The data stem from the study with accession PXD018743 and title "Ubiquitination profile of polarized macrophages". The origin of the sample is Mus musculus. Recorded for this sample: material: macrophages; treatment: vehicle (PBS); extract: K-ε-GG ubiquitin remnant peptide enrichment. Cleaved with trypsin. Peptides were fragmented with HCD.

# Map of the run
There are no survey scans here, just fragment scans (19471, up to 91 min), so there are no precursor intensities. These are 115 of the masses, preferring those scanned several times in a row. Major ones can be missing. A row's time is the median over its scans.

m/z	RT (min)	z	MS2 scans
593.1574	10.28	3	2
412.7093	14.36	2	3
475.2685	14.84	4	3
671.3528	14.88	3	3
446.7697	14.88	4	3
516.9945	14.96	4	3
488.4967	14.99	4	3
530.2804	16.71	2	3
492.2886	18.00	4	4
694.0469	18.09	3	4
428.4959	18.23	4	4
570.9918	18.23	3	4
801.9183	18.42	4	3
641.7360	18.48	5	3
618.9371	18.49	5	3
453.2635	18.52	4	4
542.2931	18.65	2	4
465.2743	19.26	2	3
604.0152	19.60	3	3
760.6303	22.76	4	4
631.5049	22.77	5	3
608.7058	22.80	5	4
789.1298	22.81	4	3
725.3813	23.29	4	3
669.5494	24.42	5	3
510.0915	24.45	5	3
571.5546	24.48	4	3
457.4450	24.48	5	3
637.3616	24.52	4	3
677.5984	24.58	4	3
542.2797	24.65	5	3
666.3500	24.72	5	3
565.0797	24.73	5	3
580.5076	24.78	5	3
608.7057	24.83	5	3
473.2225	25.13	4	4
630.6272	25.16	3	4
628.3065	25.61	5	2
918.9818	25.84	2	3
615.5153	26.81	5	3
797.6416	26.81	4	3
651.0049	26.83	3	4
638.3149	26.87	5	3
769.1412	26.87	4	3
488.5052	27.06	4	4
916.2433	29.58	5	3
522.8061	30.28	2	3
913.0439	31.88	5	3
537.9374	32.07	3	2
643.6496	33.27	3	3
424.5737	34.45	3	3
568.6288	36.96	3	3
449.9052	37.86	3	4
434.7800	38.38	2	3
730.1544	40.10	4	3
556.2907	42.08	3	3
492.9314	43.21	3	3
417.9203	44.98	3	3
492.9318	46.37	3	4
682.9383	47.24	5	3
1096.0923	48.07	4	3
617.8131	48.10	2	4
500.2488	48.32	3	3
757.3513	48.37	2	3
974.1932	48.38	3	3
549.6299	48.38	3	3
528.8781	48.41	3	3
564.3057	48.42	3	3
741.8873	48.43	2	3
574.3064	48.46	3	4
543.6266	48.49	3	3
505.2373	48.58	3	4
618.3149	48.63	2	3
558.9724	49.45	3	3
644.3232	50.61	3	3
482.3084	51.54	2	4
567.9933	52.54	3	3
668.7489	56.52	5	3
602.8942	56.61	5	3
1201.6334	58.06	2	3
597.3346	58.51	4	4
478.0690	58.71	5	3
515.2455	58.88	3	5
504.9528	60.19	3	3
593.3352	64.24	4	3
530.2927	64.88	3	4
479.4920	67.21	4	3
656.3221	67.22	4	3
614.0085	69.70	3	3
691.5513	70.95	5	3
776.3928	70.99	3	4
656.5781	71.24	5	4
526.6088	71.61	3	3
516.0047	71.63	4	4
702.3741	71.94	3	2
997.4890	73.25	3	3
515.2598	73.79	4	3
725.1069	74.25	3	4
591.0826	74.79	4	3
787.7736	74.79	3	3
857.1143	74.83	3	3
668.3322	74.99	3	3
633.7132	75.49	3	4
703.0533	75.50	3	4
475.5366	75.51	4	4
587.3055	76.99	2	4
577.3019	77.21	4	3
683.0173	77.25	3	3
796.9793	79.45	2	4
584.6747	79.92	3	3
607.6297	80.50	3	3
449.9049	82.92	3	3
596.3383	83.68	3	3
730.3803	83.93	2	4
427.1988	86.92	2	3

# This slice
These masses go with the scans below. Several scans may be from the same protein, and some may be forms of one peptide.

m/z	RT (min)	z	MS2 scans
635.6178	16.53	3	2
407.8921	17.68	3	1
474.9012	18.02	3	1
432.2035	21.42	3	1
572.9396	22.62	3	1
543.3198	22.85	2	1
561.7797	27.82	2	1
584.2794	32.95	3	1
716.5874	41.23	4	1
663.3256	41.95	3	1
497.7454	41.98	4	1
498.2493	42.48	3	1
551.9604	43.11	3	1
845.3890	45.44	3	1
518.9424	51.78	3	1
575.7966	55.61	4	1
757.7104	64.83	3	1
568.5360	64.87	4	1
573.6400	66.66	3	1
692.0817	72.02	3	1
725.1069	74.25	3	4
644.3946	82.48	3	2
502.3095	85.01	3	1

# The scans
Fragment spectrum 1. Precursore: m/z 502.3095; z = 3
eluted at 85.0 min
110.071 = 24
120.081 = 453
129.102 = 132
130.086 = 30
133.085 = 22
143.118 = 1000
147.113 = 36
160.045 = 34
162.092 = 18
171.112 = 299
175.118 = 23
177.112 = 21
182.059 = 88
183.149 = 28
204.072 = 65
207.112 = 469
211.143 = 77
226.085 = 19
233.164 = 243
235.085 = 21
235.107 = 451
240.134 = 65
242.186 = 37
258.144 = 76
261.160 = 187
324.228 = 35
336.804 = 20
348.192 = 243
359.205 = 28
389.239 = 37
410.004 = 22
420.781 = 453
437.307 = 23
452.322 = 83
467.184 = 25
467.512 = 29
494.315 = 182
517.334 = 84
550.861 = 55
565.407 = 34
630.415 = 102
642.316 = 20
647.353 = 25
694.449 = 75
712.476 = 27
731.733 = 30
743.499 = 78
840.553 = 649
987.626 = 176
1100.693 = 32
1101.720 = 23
Best match: GLSFLFPLLKLEK
Assignment confidence: near certain
Fragment annotation: imm(F) at 120.081; y1-H2O at 129.102; y1-NH3 at 130.086; a2 at 143.118; y1 at 147.113; b2 at 171.112; int(PL-CO) at 183.149; int(SF-CO) at 207.112; int(PL) at 211.143; int(FL-CO) at 233.164; int(SF) at 235.107; b3-H2O at 240.134; int(LK) at 242.186; b3 at 258.144; int(FL) at 261.160; int(PLL) at 324.228; int(LSF) at 348.192; y3 at 389.239; y7(2+) at 420.781; int(PLLK) at 452.322; y8(2+) at 494.315; y4 at 517.334; y9(2+) at 550.861; int(PLLKL) at 565.407; y5 at 630.415; b6-H2O at 647.353; int(PLLKLE) at 694.449; y6 at 743.499; y7 at 840.553; y8 at 987.626

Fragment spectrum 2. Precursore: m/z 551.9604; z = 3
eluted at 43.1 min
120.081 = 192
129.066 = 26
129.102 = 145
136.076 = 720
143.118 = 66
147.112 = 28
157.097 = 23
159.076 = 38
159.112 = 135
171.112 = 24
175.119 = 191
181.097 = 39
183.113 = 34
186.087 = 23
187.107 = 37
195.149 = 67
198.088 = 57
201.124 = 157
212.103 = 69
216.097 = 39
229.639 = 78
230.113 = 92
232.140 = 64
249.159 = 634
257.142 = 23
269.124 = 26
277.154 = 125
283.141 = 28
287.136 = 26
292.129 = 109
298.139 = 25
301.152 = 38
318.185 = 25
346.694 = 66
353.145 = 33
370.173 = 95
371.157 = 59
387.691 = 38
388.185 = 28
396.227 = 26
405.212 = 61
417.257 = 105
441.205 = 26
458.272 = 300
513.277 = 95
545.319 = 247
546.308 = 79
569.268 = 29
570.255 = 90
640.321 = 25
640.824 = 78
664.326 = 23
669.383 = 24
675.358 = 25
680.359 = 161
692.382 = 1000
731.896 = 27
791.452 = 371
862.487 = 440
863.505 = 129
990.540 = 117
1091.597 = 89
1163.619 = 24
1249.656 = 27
Best match: LYQSATQAVFQK[GG]R
Assignment confidence: near certain
Fragment annotation: imm(F) at 120.081; imm(Y) at 136.076; int(AV-CO) at 143.118; int(SA) at 159.076; int(AV) at 171.112; y1 at 175.119; int(QS-H2O) at 198.088; int(TQ-H2O) at 212.103; int(QS) at 216.097; int(TQ) at 230.113; a2 at 249.159; int(QSA-H2O) at 269.124; b2 at 277.154; int(ATQ-H2O) at 283.141; int(QSA) at 287.136; int(YQ) at 292.129; int(ATQ) at 301.152; y4(2+) at 346.694; b3-NH3 at 388.185; y5(2+) at 396.227; b3 at 405.212; y2 at 417.257; y3 at 545.319; y8(2+) at 546.308; b6 at 664.326; y4-NH3 at 675.358; y11-H2O(2+) at 680.359; y4 at 692.382; y5 at 791.452; y6 at 862.487; y7 at 990.540; y8 at 1091.597; y10 at 1249.656

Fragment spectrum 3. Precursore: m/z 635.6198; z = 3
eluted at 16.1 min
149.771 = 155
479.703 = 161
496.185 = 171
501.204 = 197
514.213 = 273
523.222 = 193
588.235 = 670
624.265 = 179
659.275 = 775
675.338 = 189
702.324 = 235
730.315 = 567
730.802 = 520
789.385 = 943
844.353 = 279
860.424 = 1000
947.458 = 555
Best match: RDDNSAANNSANEK[GG]ER
Assignment confidence: near certain
Fragment annotation: b9(2+) at 479.703; b4 at 501.204; b10-H2O(2+) at 514.213; b10(2+) at 523.222; b5 at 588.235; b6 at 659.275; y4 at 675.338; b7 at 730.315; y5 at 789.385; b8 at 844.353; y6 at 860.424; y7 at 947.458

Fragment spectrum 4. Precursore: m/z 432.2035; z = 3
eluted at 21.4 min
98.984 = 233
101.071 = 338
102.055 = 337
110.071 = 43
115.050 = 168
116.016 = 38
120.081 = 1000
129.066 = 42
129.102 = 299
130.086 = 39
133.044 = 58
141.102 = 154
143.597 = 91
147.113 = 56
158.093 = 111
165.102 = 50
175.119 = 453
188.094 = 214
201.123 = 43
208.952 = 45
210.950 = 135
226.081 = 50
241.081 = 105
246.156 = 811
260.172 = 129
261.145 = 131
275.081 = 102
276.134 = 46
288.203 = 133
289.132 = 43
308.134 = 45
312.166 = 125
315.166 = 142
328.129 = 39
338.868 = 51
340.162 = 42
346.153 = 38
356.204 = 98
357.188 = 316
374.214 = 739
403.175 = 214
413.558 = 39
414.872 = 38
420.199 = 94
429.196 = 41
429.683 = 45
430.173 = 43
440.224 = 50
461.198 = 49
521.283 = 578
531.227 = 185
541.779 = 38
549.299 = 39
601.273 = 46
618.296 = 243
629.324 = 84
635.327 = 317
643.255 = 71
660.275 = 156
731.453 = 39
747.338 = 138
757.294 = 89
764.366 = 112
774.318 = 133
Best match: K[GG]C[Carbamidomethyl]QENFQAR
Assignment confidence: near certain
Fragment annotation: imm(Q) at 101.071; imm(E) at 102.055; imm(F) at 120.081; imm(C(cam)) at 133.044; y1-NH3 at 158.093; y1 at 175.119; y2 at 246.156; y4(2+) at 261.145; int(FQ) at 276.134; y3-H2O at 356.204; y3-NH3 at 357.188; y3 at 374.214; b2 at 403.175; b6(2+) at 461.198; y4 at 521.283; y5-NH3 at 618.296; y5 at 635.327; b4-NH3 at 643.255; b4 at 660.275; y6-NH3 at 747.338; b5-NH3 at 757.294; y6 at 764.366; b5 at 774.318

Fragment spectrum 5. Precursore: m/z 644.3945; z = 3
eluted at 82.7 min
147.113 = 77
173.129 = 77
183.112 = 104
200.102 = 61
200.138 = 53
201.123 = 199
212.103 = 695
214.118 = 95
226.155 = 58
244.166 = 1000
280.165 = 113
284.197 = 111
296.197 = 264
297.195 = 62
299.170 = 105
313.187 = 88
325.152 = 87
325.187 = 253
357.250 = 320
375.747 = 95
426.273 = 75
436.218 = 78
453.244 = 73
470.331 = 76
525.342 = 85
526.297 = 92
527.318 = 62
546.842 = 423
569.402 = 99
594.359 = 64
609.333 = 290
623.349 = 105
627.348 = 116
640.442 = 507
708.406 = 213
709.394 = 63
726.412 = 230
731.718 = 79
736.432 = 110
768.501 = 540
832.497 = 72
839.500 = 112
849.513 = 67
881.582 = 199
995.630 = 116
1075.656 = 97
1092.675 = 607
Best match: VTIAQGGVLPNIQAVLLPK
Assignment confidence: near certain
Fragment annotation: y1 at 147.113; a2 at 173.129; b2-H2O at 183.112; int(AQ) at 200.102; b2 at 201.123; int(PN) at 212.103; int(GGV) at 214.118; y2-H2O at 226.155; y2 at 244.166; int(AVL) at 284.197; b3-H2O at 296.197; int(QAV) at 299.170; int(IAQ) at 313.187; int(LPN) at 325.187; y3 at 357.250; int(PNIQ) at 453.244; y4 at 470.331; y10(2+) at 546.842; y5 at 569.402; b7-H2O at 609.333; int(PNIQAV) at 623.349; b7 at 627.348; y6 at 640.442; b8-H2O at 708.406; b8-NH3 at 709.394; b8 at 726.412; y7 at 768.501; b9 at 839.500; y8 at 881.582; y9 at 995.630; y10-NH3 at 1075.656; y10 at 1092.675

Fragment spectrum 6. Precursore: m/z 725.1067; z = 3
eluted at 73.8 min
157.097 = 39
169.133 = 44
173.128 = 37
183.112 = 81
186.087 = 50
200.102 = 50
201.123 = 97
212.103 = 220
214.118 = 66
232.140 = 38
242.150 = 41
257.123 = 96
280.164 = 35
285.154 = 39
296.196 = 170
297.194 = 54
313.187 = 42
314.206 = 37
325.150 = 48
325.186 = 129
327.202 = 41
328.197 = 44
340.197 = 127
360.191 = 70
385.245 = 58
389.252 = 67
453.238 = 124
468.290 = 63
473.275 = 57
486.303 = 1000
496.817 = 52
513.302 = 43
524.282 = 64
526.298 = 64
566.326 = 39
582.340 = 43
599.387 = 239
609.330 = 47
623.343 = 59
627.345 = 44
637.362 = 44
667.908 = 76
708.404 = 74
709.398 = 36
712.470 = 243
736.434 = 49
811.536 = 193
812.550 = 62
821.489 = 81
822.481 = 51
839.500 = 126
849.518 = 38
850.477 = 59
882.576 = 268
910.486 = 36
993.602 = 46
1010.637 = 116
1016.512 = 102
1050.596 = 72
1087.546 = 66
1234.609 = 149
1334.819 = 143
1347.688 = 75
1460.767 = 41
Relative to scan 5, the neutral mass is about 242.14 Da heavier. Recurring here: scan 5's b2, b7 and b9. Shifted by that mass: scan 5's y1 to 389.252 (y2 here), y2 to 486.303 (y3 here), y3 to 599.387 (y4 here), y4 to 712.470 (y5 here), y5 to 811.536 (y6 here).
Best match: VTIAQGGVLPNIQAVLLPK[GG]K
Assignment confidence: near certain
Fragment annotation: int(GV) at 157.097; a2 at 173.128; b2-H2O at 183.112; int(QG) at 186.087; int(AQ) at 200.102; b2 at 201.123; int(PN) at 212.103; int(GGV) at 214.118; int(IQ) at 242.150; int(AQG) at 257.123; b3-H2O at 296.196; int(IAQ) at 313.187; b3 at 314.206; int(LPN) at 325.186; int(GGVL) at 327.202; int(PK[GG]) at 340.197; b4 at 385.245; y2 at 389.252; y3-H2O at 468.290; y3 at 486.303; b5 at 513.302; int(PNIQA) at 524.282; y4 at 599.387; b7-H2O at 609.330; b7 at 627.345; y11(2+) at 667.908; b8-H2O at 708.404; b8-NH3 at 709.398; y5 at 712.470; y6 at 811.536; b9-H2O at 821.489; b9-NH3 at 822.481; b9 at 839.500; y7 at 882.576; y8-NH3 at 993.602; y8 at 1010.637; b11 at 1050.596; y11 at 1334.819

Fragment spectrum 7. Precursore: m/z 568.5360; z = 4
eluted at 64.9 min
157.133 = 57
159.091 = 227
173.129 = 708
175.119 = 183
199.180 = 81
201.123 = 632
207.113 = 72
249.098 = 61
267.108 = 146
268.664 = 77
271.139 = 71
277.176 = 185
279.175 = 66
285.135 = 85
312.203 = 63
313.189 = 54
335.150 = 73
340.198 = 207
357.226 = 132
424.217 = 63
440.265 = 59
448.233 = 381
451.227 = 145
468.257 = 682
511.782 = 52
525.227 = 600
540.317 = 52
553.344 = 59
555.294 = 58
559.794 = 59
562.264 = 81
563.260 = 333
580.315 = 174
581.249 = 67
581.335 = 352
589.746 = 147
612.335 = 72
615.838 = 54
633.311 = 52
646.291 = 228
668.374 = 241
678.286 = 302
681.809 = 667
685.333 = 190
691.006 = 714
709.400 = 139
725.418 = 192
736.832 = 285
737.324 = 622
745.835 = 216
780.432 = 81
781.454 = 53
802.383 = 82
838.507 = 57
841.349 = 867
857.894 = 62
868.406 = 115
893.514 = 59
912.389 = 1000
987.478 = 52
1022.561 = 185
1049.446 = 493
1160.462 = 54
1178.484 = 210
Best match: LSPK[GG]QIQALEHAYDDLC[Carbamidomethyl]R
Assignment confidence: near certain
Fragment annotation: a2 at 173.129; y1 at 175.119; b2 at 201.123; int(EH-H2O) at 249.098; int(EH) at 267.108; int(PK[GG]-CO) at 312.203; int(IQA) at 313.189; y2 at 335.150; int(PK[GG]) at 340.198; y3 at 448.233; int(ALEH) at 451.227; int(PK[GG]Q) at 468.257; y8(2+) at 525.227; b4 at 540.317; y4 at 563.260; y9(2+) at 589.746; y10(2+) at 646.291; b5 at 668.374; y5 at 678.286; y11(2+) at 681.809; y16(3+) at 691.006; int(PK[GG]QIQ) at 709.400; y12-H2O(2+) at 736.832; y12-NH3(2+) at 737.324; y12(2+) at 745.835; int(PK[GG]QIQA) at 780.432; b6 at 781.454; y13(2+) at 802.383; y6 at 841.349; y14-NH3(2+) at 857.894; y7 at 912.389; y15(2+) at 987.478; y8 at 1049.446; y9 at 1178.484

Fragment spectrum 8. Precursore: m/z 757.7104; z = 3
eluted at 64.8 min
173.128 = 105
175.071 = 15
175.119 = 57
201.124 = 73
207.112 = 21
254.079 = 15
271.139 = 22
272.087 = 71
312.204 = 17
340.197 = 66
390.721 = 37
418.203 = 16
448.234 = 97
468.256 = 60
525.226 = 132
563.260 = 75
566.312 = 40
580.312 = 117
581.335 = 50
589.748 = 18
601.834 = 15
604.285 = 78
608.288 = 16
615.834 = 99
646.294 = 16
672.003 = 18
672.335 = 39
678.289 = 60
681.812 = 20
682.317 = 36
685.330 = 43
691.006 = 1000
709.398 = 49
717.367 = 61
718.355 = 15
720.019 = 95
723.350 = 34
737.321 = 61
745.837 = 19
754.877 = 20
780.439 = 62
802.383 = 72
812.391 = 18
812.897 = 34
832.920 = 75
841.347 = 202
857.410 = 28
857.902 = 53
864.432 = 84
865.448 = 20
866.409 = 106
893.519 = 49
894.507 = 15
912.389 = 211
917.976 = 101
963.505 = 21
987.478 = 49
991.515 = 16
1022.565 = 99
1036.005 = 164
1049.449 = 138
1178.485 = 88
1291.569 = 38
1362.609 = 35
The same neutral mass as scan 7, at another charge and at about the same time. Shared peaks include scan 7's y9, y9(2+), y10(2+), y11(2+), y12(2+), y13(2+), y15(2+) and y16(3+).
Best match: LSPK[GG]QIQALEHAYDDLC[Carbamidomethyl]R
Assignment confidence: near certain
Fragment annotation: a2 at 173.128; y1 at 175.119; b2 at 201.124; int(PK[GG]-CO) at 312.204; int(PK[GG]) at 340.197; y3 at 448.234; int(PK[GG]Q) at 468.256; y8(2+) at 525.226; y4 at 563.260; y9(2+) at 589.748; y10(2+) at 646.294; y5 at 678.289; y11(2+) at 681.812; y16(3+) at 691.006; int(PK[GG]QIQ) at 709.398; y17(3+) at 720.019; y12-NH3(2+) at 737.321; y12(2+) at 745.837; int(PK[GG]QIQA) at 780.439; y13(2+) at 802.383; y6 at 841.347; y14-H2O(2+) at 857.410; y14-NH3(2+) at 857.902; y14(2+) at 866.409; y7 at 912.389; y15(2+) at 987.478; y16(2+) at 1036.005; y8 at 1049.449; y9 at 1178.485; y10 at 1291.569; y11 at 1362.609

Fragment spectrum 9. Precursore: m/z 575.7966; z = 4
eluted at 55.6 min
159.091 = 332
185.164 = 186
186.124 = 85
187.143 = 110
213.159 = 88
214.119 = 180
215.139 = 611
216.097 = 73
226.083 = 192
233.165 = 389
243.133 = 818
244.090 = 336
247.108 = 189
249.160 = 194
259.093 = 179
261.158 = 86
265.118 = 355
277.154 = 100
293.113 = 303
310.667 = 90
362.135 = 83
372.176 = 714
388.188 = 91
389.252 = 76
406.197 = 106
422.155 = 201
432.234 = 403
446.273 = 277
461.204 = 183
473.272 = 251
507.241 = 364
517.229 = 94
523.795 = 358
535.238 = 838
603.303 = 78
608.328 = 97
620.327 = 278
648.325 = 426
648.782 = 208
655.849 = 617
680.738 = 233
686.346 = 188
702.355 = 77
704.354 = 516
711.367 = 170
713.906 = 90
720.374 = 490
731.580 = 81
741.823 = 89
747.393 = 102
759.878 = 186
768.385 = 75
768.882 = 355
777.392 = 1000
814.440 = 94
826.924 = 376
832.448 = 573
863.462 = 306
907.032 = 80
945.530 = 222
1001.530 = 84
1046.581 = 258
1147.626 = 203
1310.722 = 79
Best match: LEEYIVNEYTTLKEEGK[GG]K
Assignment confidence: near certain
Fragment annotation: int(IV-CO) at 185.164; int(VN-CO) at 186.124; int(IV) at 213.159; int(VN) at 214.119; a2 at 215.139; b2 at 243.133; int(YT-H2O) at 247.108; int(YI-CO) at 249.160; int(EE) at 259.093; int(YT) at 265.118; int(YI) at 277.154; int(EY) at 293.113; b3 at 372.176; int(EYI-H2O) at 388.188; y2 at 389.252; int(EYI) at 406.197; int(EEY) at 422.155; y3 at 446.273; y7(2+) at 473.272; a4 at 507.241; b4-H2O at 517.229; y8(2+) at 523.795; b4 at 535.238; a5 at 620.327; b5 at 648.325; y10(2+) at 655.849; y5-H2O at 686.346; y5 at 704.354; y11-H2O(2+) at 711.367; y11(2+) at 720.374; b6 at 747.393; y12-H2O(2+) at 768.385; y12-NH3(2+) at 768.882; y12(2+) at 777.392; y6-H2O at 814.440; y13(2+) at 826.924; y6 at 832.448; y7 at 945.530; y8 at 1046.581; y9 at 1147.626

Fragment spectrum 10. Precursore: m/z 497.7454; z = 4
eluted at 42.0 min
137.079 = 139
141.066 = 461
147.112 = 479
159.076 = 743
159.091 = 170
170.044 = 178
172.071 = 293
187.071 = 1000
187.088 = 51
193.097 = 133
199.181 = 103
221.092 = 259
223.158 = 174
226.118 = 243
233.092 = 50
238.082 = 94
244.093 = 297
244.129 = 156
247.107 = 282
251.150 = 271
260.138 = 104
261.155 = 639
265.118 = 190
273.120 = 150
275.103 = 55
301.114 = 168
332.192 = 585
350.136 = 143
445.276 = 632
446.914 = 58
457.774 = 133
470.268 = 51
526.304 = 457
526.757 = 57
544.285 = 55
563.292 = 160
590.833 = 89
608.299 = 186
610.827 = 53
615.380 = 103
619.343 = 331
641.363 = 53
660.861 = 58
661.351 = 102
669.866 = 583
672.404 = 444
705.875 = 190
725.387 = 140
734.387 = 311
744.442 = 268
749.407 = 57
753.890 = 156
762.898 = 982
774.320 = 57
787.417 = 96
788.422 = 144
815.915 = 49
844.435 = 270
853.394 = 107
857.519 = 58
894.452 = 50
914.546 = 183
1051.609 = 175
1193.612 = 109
Best match: GGGEYGETWHK[GG]GGILANK
Assignment confidence: near certain
Fragment annotation: y1 at 147.112; int(GE-CO) at 159.076; imm(W) at 159.091; b3 at 172.071; int(GE) at 187.071; int(YG-CO) at 193.097; int(YG) at 221.092; int(GGE) at 244.093; y2-NH3 at 244.129; y2 at 261.155; a4 at 273.120; b4 at 301.114; y3 at 332.192; int(GEY) at 350.136; y4 at 445.276; y11(3+) at 446.914; y8(2+) at 457.774; int(K[GG]GGI) at 470.268; y9(2+) at 526.304; y14(3+) at 563.292; y10-NH3(2+) at 610.827; y6 at 615.380; y10(2+) at 619.343; y11-H2O(2+) at 660.861; y11-NH3(2+) at 661.351; y11(2+) at 669.866; y7 at 672.404; y12-H2O(2+) at 725.387; y12(2+) at 734.387; y13-H2O(2+) at 753.890; y13(2+) at 762.898; y14(2+) at 844.435; y8 at 914.546; y9 at 1051.609

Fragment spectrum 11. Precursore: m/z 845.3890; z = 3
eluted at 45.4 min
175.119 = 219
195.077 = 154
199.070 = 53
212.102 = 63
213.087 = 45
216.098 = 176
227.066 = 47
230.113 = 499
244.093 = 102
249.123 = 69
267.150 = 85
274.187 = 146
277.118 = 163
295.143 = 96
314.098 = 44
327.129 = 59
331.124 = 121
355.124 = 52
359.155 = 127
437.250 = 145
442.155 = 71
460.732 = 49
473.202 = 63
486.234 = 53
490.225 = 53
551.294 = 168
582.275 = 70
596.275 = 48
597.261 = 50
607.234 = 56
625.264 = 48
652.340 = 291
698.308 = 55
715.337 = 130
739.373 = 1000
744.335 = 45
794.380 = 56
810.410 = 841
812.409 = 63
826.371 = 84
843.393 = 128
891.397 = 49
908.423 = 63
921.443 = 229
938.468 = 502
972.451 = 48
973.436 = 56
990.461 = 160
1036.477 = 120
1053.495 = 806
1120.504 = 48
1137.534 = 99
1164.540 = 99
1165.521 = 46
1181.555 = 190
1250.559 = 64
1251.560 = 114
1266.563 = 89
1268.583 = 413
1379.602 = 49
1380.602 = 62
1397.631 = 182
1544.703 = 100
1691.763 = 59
Best match: TQENK[GG]QFFESQDQASTNYVR
Assignment confidence: near certain
Fragment annotation: y1 at 175.119; b2-H2O at 212.102; b2-NH3 at 213.087; int(SQ) at 216.098; b2 at 230.113; int(EN) at 244.093; int(FE-CO) at 249.123; int(FF-CO) at 267.150; y2 at 274.187; int(FE) at 277.118; int(FF) at 295.143; int(SQD) at 331.124; b3 at 359.155; y3 at 437.250; y8-H2O(2+) at 460.732; b4 at 473.202; int(ENK[GG]) at 486.234; y4 at 551.294; y10-H2O(2+) at 582.275; y5 at 652.340; b5-NH3 at 698.308; b5 at 715.337; y6 at 739.373; y7 at 810.410; b6-NH3 at 826.371; b6 at 843.393; y8-NH3 at 921.443; y8 at 938.468; b7-H2O at 972.451; b7-NH3 at 973.436; b7 at 990.461; y9-NH3 at 1036.477; y9 at 1053.495; b8-NH3 at 1120.504; b8 at 1137.534; y10 at 1181.555; y11-NH3 at 1251.560; b9 at 1266.563; y11 at 1268.583; y12-NH3 at 1380.602; y12 at 1397.631; y13 at 1544.703; y14 at 1691.763

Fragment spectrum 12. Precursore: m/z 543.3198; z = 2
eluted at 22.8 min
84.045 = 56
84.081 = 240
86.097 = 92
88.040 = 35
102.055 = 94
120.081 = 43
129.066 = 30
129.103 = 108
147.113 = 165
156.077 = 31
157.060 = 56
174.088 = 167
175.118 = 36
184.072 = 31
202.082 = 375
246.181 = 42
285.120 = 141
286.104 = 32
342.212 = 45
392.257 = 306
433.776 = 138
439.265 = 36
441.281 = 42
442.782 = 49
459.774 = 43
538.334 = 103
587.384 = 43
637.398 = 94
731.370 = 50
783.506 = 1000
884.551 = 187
Best match: NSTPVK[GG]VVK
Assignment confidence: near certain
Fragment annotation: imm(K-NH3) at 84.081; y1-H2O at 129.103; y1 at 147.113; a2 at 174.088; b2-H2O at 184.072; b2 at 202.082; y2 at 246.181; b3-H2O at 285.120; b3-NH3 at 286.104; int(VK[GG]) at 342.212; y6(2+) at 392.257; y7-H2O(2+) at 433.776; int(PVK[GG]) at 439.265; int(VK[GG]V) at 441.281; y7(2+) at 442.782; int(PVK[GG]V) at 538.334; y4 at 587.384; int(PVK[GG]VV) at 637.398; y6 at 783.506; y7 at 884.551

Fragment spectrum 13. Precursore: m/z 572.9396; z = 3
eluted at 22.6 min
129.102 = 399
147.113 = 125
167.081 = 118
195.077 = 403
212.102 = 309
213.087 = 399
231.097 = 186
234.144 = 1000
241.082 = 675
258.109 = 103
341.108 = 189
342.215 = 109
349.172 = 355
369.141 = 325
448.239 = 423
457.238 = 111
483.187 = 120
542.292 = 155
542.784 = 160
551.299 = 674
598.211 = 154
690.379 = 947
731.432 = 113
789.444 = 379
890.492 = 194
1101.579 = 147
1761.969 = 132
Best match: EEQNDPNTVK[GG]VDSK
Assignment confidence: near certain
Fragment annotation: y1-H2O at 129.102; y1 at 147.113; int(PN) at 212.102; int(DP) at 213.087; a2 at 231.097; y2 at 234.144; b2-H2O at 241.082; int(EQ) at 258.109; int(VK[GG]) at 342.215; y3 at 349.172; b3-H2O at 369.141; y4 at 448.239; int(K[GG]VD) at 457.238; b4-H2O at 483.187; y9-H2O(2+) at 542.292; y9-NH3(2+) at 542.784; y9(2+) at 551.299; b5-H2O at 598.211; y5 at 690.379; y6 at 789.444; y7 at 890.492; y9 at 1101.579

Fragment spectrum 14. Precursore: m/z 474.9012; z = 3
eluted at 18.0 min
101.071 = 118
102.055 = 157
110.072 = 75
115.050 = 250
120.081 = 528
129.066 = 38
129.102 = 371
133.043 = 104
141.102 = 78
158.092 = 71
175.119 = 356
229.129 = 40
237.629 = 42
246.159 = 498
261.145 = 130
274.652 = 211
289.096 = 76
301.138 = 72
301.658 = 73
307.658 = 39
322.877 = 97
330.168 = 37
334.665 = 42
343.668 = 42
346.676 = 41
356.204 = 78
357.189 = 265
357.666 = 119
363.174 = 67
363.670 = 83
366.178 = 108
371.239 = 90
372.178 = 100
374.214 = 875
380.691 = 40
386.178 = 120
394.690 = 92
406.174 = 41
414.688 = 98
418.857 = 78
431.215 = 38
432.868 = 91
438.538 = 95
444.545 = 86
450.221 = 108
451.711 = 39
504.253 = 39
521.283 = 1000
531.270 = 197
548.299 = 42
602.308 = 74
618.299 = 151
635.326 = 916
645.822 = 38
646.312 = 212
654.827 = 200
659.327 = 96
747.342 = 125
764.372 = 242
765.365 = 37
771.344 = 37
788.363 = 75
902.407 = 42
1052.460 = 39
Compared with scan 4, this peptide measures about 128.09 Da heavier. The peaks in common include that scan's y1, y2, y3, y4, y4(2+), y5 and y6. Moved by the same mass: that scan's b2 to 531.270 (b3 here), b5 to 902.407 (b6 here).
Best match: KK[GG]C[Carbamidomethyl]QENFQAR
Assignment confidence: near certain
Fragment annotation: imm(Q) at 101.071; imm(E) at 102.055; imm(F) at 120.081; imm(C(cam)) at 133.043; y1-NH3 at 158.092; y1 at 175.119; y2-NH3 at 229.129; y2 at 246.159; y4(2+) at 261.145; int(C[Carbamidomethyl]Q) at 289.096; b4(2+) at 330.168; y3-H2O at 356.204; y3-NH3 at 357.189; b2 at 371.239; y3 at 374.214; b5-NH3(2+) at 386.178; b5(2+) at 394.690; b6(2+) at 451.711; y4-NH3 at 504.253; y4 at 521.283; b3 at 531.270; y5-NH3 at 618.299; y5 at 635.326; b4 at 659.327; y6-NH3 at 747.342; y6 at 764.372; b5-NH3 at 771.344; b6 at 902.407; y8 at 1052.460

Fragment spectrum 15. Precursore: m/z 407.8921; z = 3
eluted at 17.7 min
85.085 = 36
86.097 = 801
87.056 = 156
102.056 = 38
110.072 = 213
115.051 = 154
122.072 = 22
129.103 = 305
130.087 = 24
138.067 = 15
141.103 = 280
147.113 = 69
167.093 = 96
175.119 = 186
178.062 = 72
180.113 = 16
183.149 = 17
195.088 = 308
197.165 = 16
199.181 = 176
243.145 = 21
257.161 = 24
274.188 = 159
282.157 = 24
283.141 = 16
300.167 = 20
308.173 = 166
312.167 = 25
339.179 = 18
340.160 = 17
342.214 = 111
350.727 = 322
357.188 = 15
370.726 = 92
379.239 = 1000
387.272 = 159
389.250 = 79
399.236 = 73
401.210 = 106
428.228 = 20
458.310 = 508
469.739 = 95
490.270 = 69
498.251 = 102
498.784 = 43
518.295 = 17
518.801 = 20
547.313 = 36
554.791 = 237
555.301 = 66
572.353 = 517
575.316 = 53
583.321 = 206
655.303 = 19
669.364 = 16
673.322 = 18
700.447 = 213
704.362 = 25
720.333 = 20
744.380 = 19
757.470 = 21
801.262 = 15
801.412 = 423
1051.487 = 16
Best match: IIGHPEGEK[GG]K
Assignment confidence: near certain
Fragment annotation: imm(L/I) at 86.097; imm(E) at 102.056; imm(H) at 110.072; y1-H2O at 129.103; y1-NH3 at 130.087; y1 at 147.113; a2 at 199.181; int(IGH) at 308.173; y2 at 389.250; y6(2+) at 401.210; y7(2+) at 469.739; y8(2+) at 498.251; y3 at 518.295; y9(2+) at 554.791; y4 at 575.316; int(PEGEK[GG]) at 655.303; y6 at 801.412

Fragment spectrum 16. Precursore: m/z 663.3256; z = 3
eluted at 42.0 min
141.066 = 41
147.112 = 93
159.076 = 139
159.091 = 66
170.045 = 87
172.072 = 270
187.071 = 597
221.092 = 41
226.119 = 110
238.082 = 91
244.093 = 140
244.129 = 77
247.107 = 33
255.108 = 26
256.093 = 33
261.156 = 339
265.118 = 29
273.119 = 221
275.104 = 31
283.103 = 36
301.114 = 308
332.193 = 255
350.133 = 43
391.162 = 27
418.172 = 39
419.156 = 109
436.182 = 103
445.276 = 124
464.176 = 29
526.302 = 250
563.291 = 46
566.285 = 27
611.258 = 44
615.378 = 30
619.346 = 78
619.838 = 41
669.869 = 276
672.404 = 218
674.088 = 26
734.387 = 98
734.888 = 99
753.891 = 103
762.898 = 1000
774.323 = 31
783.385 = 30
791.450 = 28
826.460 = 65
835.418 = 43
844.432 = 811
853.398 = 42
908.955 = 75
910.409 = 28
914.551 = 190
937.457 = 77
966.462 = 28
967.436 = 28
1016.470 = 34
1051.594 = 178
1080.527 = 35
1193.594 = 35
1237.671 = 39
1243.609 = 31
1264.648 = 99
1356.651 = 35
The same neutral mass as scan 10, at another charge and at about the same time. Recurring here: scan 10's y8, y9, y9(2+), y10(2+), y11(2+), y12(2+), y13(2+) and y14(2+).
Best match: GGGEYGETWHK[GG]GGILANK
Assignment confidence: near certain
Fragment annotation: y1 at 147.112; int(GE-CO) at 159.076; imm(W) at 159.091; b3 at 172.072; int(GE) at 187.071; int(YG) at 221.092; int(GGE) at 244.093; y2-NH3 at 244.129; y2 at 261.156; a4 at 273.119; b4-H2O at 283.103; b4 at 301.114; y3 at 332.193; int(GEY) at 350.133; a5 at 436.182; y4 at 445.276; b5 at 464.176; y9(2+) at 526.302; int(WHK[GG]) at 566.285; y6 at 615.378; y10(2+) at 619.346; y11(2+) at 669.869; y7 at 672.404; y12(2+) at 734.387; y12(2+) isotope at 734.888; y13-H2O(2+) at 753.891; y13(2+) at 762.898; y14-H2O(2+) at 835.418; y14(2+) at 844.432; y15(2+) at 908.955; y8 at 914.551; y16(2+) at 937.457; y9 at 1051.594; y10 at 1237.671

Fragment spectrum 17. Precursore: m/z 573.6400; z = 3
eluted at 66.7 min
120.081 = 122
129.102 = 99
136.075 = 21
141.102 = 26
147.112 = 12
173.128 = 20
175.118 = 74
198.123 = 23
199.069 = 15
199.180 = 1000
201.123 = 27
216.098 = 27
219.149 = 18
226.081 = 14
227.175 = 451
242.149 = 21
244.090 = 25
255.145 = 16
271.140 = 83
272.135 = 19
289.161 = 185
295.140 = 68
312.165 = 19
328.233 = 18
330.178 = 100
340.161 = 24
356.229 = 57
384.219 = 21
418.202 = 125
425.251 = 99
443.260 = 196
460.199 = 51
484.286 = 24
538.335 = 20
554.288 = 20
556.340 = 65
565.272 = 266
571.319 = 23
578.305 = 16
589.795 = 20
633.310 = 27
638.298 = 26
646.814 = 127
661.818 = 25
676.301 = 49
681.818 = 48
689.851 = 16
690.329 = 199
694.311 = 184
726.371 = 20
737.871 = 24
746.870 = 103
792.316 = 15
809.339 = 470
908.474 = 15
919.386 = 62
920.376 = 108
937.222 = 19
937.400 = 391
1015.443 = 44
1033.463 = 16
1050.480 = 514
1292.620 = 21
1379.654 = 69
Best match: LLISK[GG]LQDEFENR
Assignment confidence: near certain
Fragment annotation: imm(F) at 120.081; int(IS-CO) at 173.128; y1 at 175.118; a2 at 199.180; int(IS) at 201.123; int(QD-CO) at 216.098; b2 at 227.175; int(LQ) at 242.149; int(QD) at 244.090; y2-NH3 at 272.135; y2 at 289.161; int(SK[GG]-H2O) at 312.165; int(K[GG]L-CO) at 328.233; int(SK[GG]) at 330.178; int(K[GG]L) at 356.229; y3 at 418.202; int(ISK[GG]-H2O) at 425.251; int(ISK[GG]) at 443.260; y7-H2O(2+) at 460.199; int(K[GG]LQ) at 484.286; int(LISK[GG]) at 556.340; y4 at 565.272; int(SK[GG]LQ) at 571.319; y9-NH3(2+) at 638.298; y9(2+) at 646.814; y5-H2O at 676.301; y10-NH3(2+) at 681.818; y10(2+) at 690.329; y5 at 694.311; y11-H2O(2+) at 737.871; y11(2+) at 746.870; y6-NH3 at 792.316; y6 at 809.339; y7-H2O at 919.386; y7-NH3 at 920.376; y7 at 937.400; y8-NH3 at 1033.463; y8 at 1050.480; y9 at 1292.620; y10 at 1379.654

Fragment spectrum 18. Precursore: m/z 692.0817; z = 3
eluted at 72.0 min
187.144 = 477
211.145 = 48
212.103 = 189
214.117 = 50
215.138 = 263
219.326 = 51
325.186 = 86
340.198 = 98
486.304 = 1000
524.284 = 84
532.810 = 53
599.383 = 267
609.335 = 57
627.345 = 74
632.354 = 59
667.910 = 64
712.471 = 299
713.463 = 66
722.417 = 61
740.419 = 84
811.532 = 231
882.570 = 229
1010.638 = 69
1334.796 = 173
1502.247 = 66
Against scan 6, the neutral mass is about 99.08 Da lighter. Recurring here: that scan's y3, y4, y5, y6, y7, y8, y11 and y11(2+). Moved by the same mass: that scan's b3 to 215.138 (b2 here), b9 to 740.419 (b8 here).
Best match: TIAQGGVLPNIQAVLLPK[GG]K
Assignment confidence: near certain
Fragment annotation: a2 at 187.144; int(LP) at 211.145; int(PN) at 212.103; int(GGV) at 214.117; b2 at 215.138; int(LPN) at 325.186; int(PK[GG]) at 340.198; y3 at 486.304; int(PNIQA) at 524.284; y4 at 599.383; b7-H2O at 609.335; b7 at 627.345; y11(2+) at 667.910; y5 at 712.471; b8-H2O at 722.417; b8 at 740.419; y6 at 811.532; y7 at 882.570; y8 at 1010.638; y11 at 1334.796

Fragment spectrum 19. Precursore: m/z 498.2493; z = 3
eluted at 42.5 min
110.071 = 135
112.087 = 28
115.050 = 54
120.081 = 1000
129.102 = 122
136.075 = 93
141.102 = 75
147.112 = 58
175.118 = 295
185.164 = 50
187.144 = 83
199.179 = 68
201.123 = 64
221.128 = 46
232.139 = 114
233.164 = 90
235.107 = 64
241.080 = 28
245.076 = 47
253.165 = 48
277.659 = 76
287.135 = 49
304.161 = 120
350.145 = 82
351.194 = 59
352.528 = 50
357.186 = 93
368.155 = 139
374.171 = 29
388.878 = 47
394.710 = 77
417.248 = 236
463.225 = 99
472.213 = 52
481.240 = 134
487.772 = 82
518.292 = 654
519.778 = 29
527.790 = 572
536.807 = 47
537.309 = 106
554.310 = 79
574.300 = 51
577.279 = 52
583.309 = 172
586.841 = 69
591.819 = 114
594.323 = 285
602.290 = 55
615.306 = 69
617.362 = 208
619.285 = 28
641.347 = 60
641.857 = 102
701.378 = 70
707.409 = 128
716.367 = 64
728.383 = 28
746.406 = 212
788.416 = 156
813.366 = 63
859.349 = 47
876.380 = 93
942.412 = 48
Best match: NK[GG]DFQEVTLER
Assignment confidence: near certain
Fragment annotation: imm(R-NH3) at 112.087; imm(F) at 120.081; y1 at 175.118; int(VT) at 201.123; y2-NH3 at 287.135; y2 at 304.161; b2 at 357.186; b5(2+) at 374.171; y3 at 417.248; b3 at 472.213; y4 at 518.292; y5 at 617.362; b4 at 619.285; y6-H2O at 728.383; y6 at 746.406; b6-NH3 at 859.349; b6 at 876.380

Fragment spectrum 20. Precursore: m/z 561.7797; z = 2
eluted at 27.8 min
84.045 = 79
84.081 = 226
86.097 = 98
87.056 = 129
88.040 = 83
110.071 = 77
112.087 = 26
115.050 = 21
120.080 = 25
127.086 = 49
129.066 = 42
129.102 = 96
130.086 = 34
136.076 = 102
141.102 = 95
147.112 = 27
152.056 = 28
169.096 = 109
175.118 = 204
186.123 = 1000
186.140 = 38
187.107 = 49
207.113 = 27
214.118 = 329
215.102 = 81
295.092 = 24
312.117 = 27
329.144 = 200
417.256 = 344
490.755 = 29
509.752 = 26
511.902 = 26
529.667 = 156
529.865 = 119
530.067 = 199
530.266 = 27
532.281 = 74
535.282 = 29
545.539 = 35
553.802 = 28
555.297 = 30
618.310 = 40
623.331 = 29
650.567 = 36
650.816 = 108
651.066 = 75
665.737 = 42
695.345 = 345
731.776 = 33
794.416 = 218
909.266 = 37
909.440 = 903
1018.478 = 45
Best match: NVDVYDK[GG]R
Assignment confidence: near certain
Fragment annotation: a1 at 87.056; imm(D) at 88.040; imm(R-NH3) at 112.087; imm(Y) at 136.076; y1 at 175.118; a2 at 186.123; int(VD-CO) at 187.107; b2 at 214.118; int(VD) at 215.102; b3-NH3 at 312.117; b3 at 329.144; y2 at 417.256; y3 at 532.281; y4 at 695.345; y5 at 794.416; y6 at 909.440

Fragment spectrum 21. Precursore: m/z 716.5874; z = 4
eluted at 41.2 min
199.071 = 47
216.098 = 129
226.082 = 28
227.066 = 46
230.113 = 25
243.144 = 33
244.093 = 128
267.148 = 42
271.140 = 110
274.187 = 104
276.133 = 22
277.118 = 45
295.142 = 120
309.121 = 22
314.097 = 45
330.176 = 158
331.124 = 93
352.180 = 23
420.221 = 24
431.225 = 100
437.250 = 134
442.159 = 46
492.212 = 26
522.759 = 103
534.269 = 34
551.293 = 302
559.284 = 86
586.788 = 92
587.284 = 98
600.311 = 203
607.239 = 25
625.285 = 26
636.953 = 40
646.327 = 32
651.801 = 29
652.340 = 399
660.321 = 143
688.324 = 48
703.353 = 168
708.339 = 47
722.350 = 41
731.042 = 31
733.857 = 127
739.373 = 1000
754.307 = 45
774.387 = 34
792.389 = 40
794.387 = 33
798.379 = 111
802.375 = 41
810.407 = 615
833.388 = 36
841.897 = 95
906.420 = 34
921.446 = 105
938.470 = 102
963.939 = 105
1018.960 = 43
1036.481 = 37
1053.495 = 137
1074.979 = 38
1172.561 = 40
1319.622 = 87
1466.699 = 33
Relative to scan 11, the neutral mass is about 329.18 Da heavier. Recurring here: that scan's y2, y3, y4, y5, y6, y7, y8 and y9. Shifted by that mass: that scan's b2 to 559.284 (b4 here), b3 to 688.324 (b5 here), b4 to 802.375 (b6 here), b6 to 1172.561 (b8 here), b7 to 1319.622 (b9 here).
Best match: SK[GG]TQENK[GG]QFFESQDQASTNYVR
Assignment confidence: very likely
Fragment annotation: int(SQ) at 216.098; int(EN-H2O) at 226.082; int(TQ) at 230.113; int(EN) at 244.093; int(FF-CO) at 267.148; b4-H2O(2+) at 271.140; y2 at 274.187; int(QF) at 276.133; int(FE) at 277.118; int(FF) at 295.142; b2 at 330.176; int(SQD) at 331.124; y3-NH3 at 420.221; b3 at 431.225; y3 at 437.250; int(FESQ) at 492.212; b7(2+) at 522.759; y4-NH3 at 534.269; y4 at 551.293; b4 at 559.284; b8(2+) at 586.788; b8(2+) isotope at 587.284; b9-NH3(2+) at 651.801; y5 at 652.340; b9(2+) at 660.321; b5 at 688.324; y6-NH3 at 722.350; b10(2+) at 733.857; y6 at 739.373; y7-H2O at 792.389; b11(2+) at 798.379; b6 at 802.375; y7 at 810.407; b12-NH3(2+) at 833.388; b12(2+) at 841.897; y8-NH3 at 921.446; y8 at 938.470; b15-NH3(2+) at 1018.960; y9-NH3 at 1036.481; y9 at 1053.495; b8 at 1172.561; b9 at 1319.622; b10 at 1466.699

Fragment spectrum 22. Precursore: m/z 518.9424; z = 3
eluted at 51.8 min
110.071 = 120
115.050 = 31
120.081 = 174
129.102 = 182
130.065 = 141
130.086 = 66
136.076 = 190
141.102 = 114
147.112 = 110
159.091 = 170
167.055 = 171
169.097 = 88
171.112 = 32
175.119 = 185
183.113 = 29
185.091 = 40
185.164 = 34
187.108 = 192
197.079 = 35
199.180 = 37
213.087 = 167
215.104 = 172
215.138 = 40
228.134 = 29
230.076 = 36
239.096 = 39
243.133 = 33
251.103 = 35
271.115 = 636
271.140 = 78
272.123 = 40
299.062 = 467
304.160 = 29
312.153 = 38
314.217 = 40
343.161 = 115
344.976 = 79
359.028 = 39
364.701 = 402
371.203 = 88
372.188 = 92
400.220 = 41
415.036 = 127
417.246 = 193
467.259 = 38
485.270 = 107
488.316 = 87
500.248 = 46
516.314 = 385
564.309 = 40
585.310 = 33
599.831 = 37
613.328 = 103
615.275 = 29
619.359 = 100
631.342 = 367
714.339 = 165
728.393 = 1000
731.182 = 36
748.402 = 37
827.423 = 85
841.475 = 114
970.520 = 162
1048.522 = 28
Best match: VDGAK[GG]ELPDVLER
Assignment confidence: near certain
Fragment annotation: y1 at 175.119; int(PD-CO) at 185.091; a2 at 187.108; int(PD) at 213.087; b2 at 215.104; int(EL-CO) at 215.138; int(EL) at 243.133; b3 at 272.123; y2 at 304.160; int(PDV) at 312.153; b4 at 343.161; y6(2+) at 364.701; int(GAK[GG]) at 371.203; int(K[GG]E) at 372.188; y3-NH3 at 400.220; y3 at 417.246; int(K[GG]EL-H2O) at 467.259; int(K[GG]EL) at 485.270; int(GAK[GG]E) at 500.248; y4 at 516.314; b5 at 585.310; y5-H2O at 613.328; y5 at 631.342; b6 at 714.339; y6 at 728.393; b7 at 827.423; y7 at 841.475; y8 at 970.520

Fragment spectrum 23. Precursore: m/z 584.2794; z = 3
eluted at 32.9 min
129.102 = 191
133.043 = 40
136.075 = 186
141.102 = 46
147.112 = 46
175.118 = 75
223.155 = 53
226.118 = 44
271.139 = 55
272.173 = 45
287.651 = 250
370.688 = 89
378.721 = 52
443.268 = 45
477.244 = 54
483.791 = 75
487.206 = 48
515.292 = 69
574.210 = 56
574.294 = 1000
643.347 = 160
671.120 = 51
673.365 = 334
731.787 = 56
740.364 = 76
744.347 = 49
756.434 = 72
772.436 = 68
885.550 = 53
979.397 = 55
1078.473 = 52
Best match: K[GG]SIDC[Carbamidomethyl]C[Carbamidomethyl]TVVPQSSR
Assignment confidence: very likely
Fragment annotation: imm(C(cam)) at 133.043; y1 at 175.118; int(PQ) at 226.118; b4-NH3(2+) at 271.139; y5(2+) at 287.651; b3 at 443.268; y4 at 477.244; y5 at 574.294; y6 at 673.365; y7 at 772.436; b7 at 979.397; b8 at 1078.473

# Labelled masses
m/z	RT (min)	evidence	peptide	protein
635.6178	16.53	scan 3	RDDNSAANNSANEK[GG]ER	Eif4g2
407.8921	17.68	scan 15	IIGHPEGEK[GG]K	Fam111a
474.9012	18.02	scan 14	KK[GG]C[Carbamidomethyl]QENFQAR	Fam111a
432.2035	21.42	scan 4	K[GG]C[Carbamidomethyl]QENFQAR	Fam111a
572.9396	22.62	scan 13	EEQNDPNTVK[GG]VDSK	Fam111a
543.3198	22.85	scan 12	NSTPVK[GG]VVK	Fam111a
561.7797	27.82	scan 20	NVDVYDK[GG]R	Eif4g2
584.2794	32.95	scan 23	K[GG]SIDC[Carbamidomethyl]C[Carbamidomethyl]TVVPQSSR	Fam111a
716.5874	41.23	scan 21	SK[GG]TQENK[GG]QFFESQDQASTNYVR	Fam111a
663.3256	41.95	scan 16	GGGEYGETWHK[GG]GGILANK	Prep
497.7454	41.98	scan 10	GGGEYGETWHK[GG]GGILANK	Prep
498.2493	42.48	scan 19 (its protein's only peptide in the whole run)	NK[GG]DFQEVTLER	Ciao3 (rests on one peptide)
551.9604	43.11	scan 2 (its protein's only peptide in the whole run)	LYQSATQAVFQK[GG]R	Rabggta (rests on one peptide)
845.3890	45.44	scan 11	TQENK[GG]QFFESQDQASTNYVR	Fam111a
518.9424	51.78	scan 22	VDGAK[GG]ELPDVLER	Prep
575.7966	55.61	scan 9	LEEYIVNEYTTLKEEGK[GG]K	Fam111a
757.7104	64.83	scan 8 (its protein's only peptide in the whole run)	LSPK[GG]QIQALEHAYDDLC[Carbamidomethyl]R	Atg7 (rests on one peptide)
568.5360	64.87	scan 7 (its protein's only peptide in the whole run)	LSPK[GG]QIQALEHAYDDLC[Carbamidomethyl]R	Atg7 (rests on one peptide)
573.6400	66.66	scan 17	LLISK[GG]LQDEFENR	Eif4g2
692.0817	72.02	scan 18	TIAQGGVLPNIQAVLLPK[GG]K	H2ac4 (or a close relative)
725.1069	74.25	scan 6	VTIAQGGVLPNIQAVLLPK[GG]K	H2ac4 (or a close relative)
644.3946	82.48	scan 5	VTIAQGGVLPNIQAVLLPK	H2ac4 (or a close relative)
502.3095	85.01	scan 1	GLSFLFPLLKLEK	Eif4g2

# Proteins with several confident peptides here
- Scans 1, 3, 17 and 20: 4 peptides of Eukaryotic translation initiation factor 4 gamma 2 (Eif4g2, Q62448). These scans cover residues 58-73, 166-178, 181-188 and 722-734 of its 906 residues.
- Scans 4, 9, 11, 12, 13, 14, 15, 21 and 23: 9 peptides of Serine protease FAM111A (Fam111a, Q9D2L9). These scans cover residues 30-43, 159-180, 288-305, 337-345, 469-491 and 493-502 of its 613 residues.
- Scans 5, 6 and 18: 3 peptides of Histone H2A type 1-B (H2ac4, C0HKE1). These scans cover residues 101-120 of its 130 residues. Each could also come from a close relative.
- Scans 10, 16 and 22: 2 peptides of Prolyl endopeptidase (Prep, Q9QUR6). These scans cover residues 158-170 and 506-523 of its 710 residues.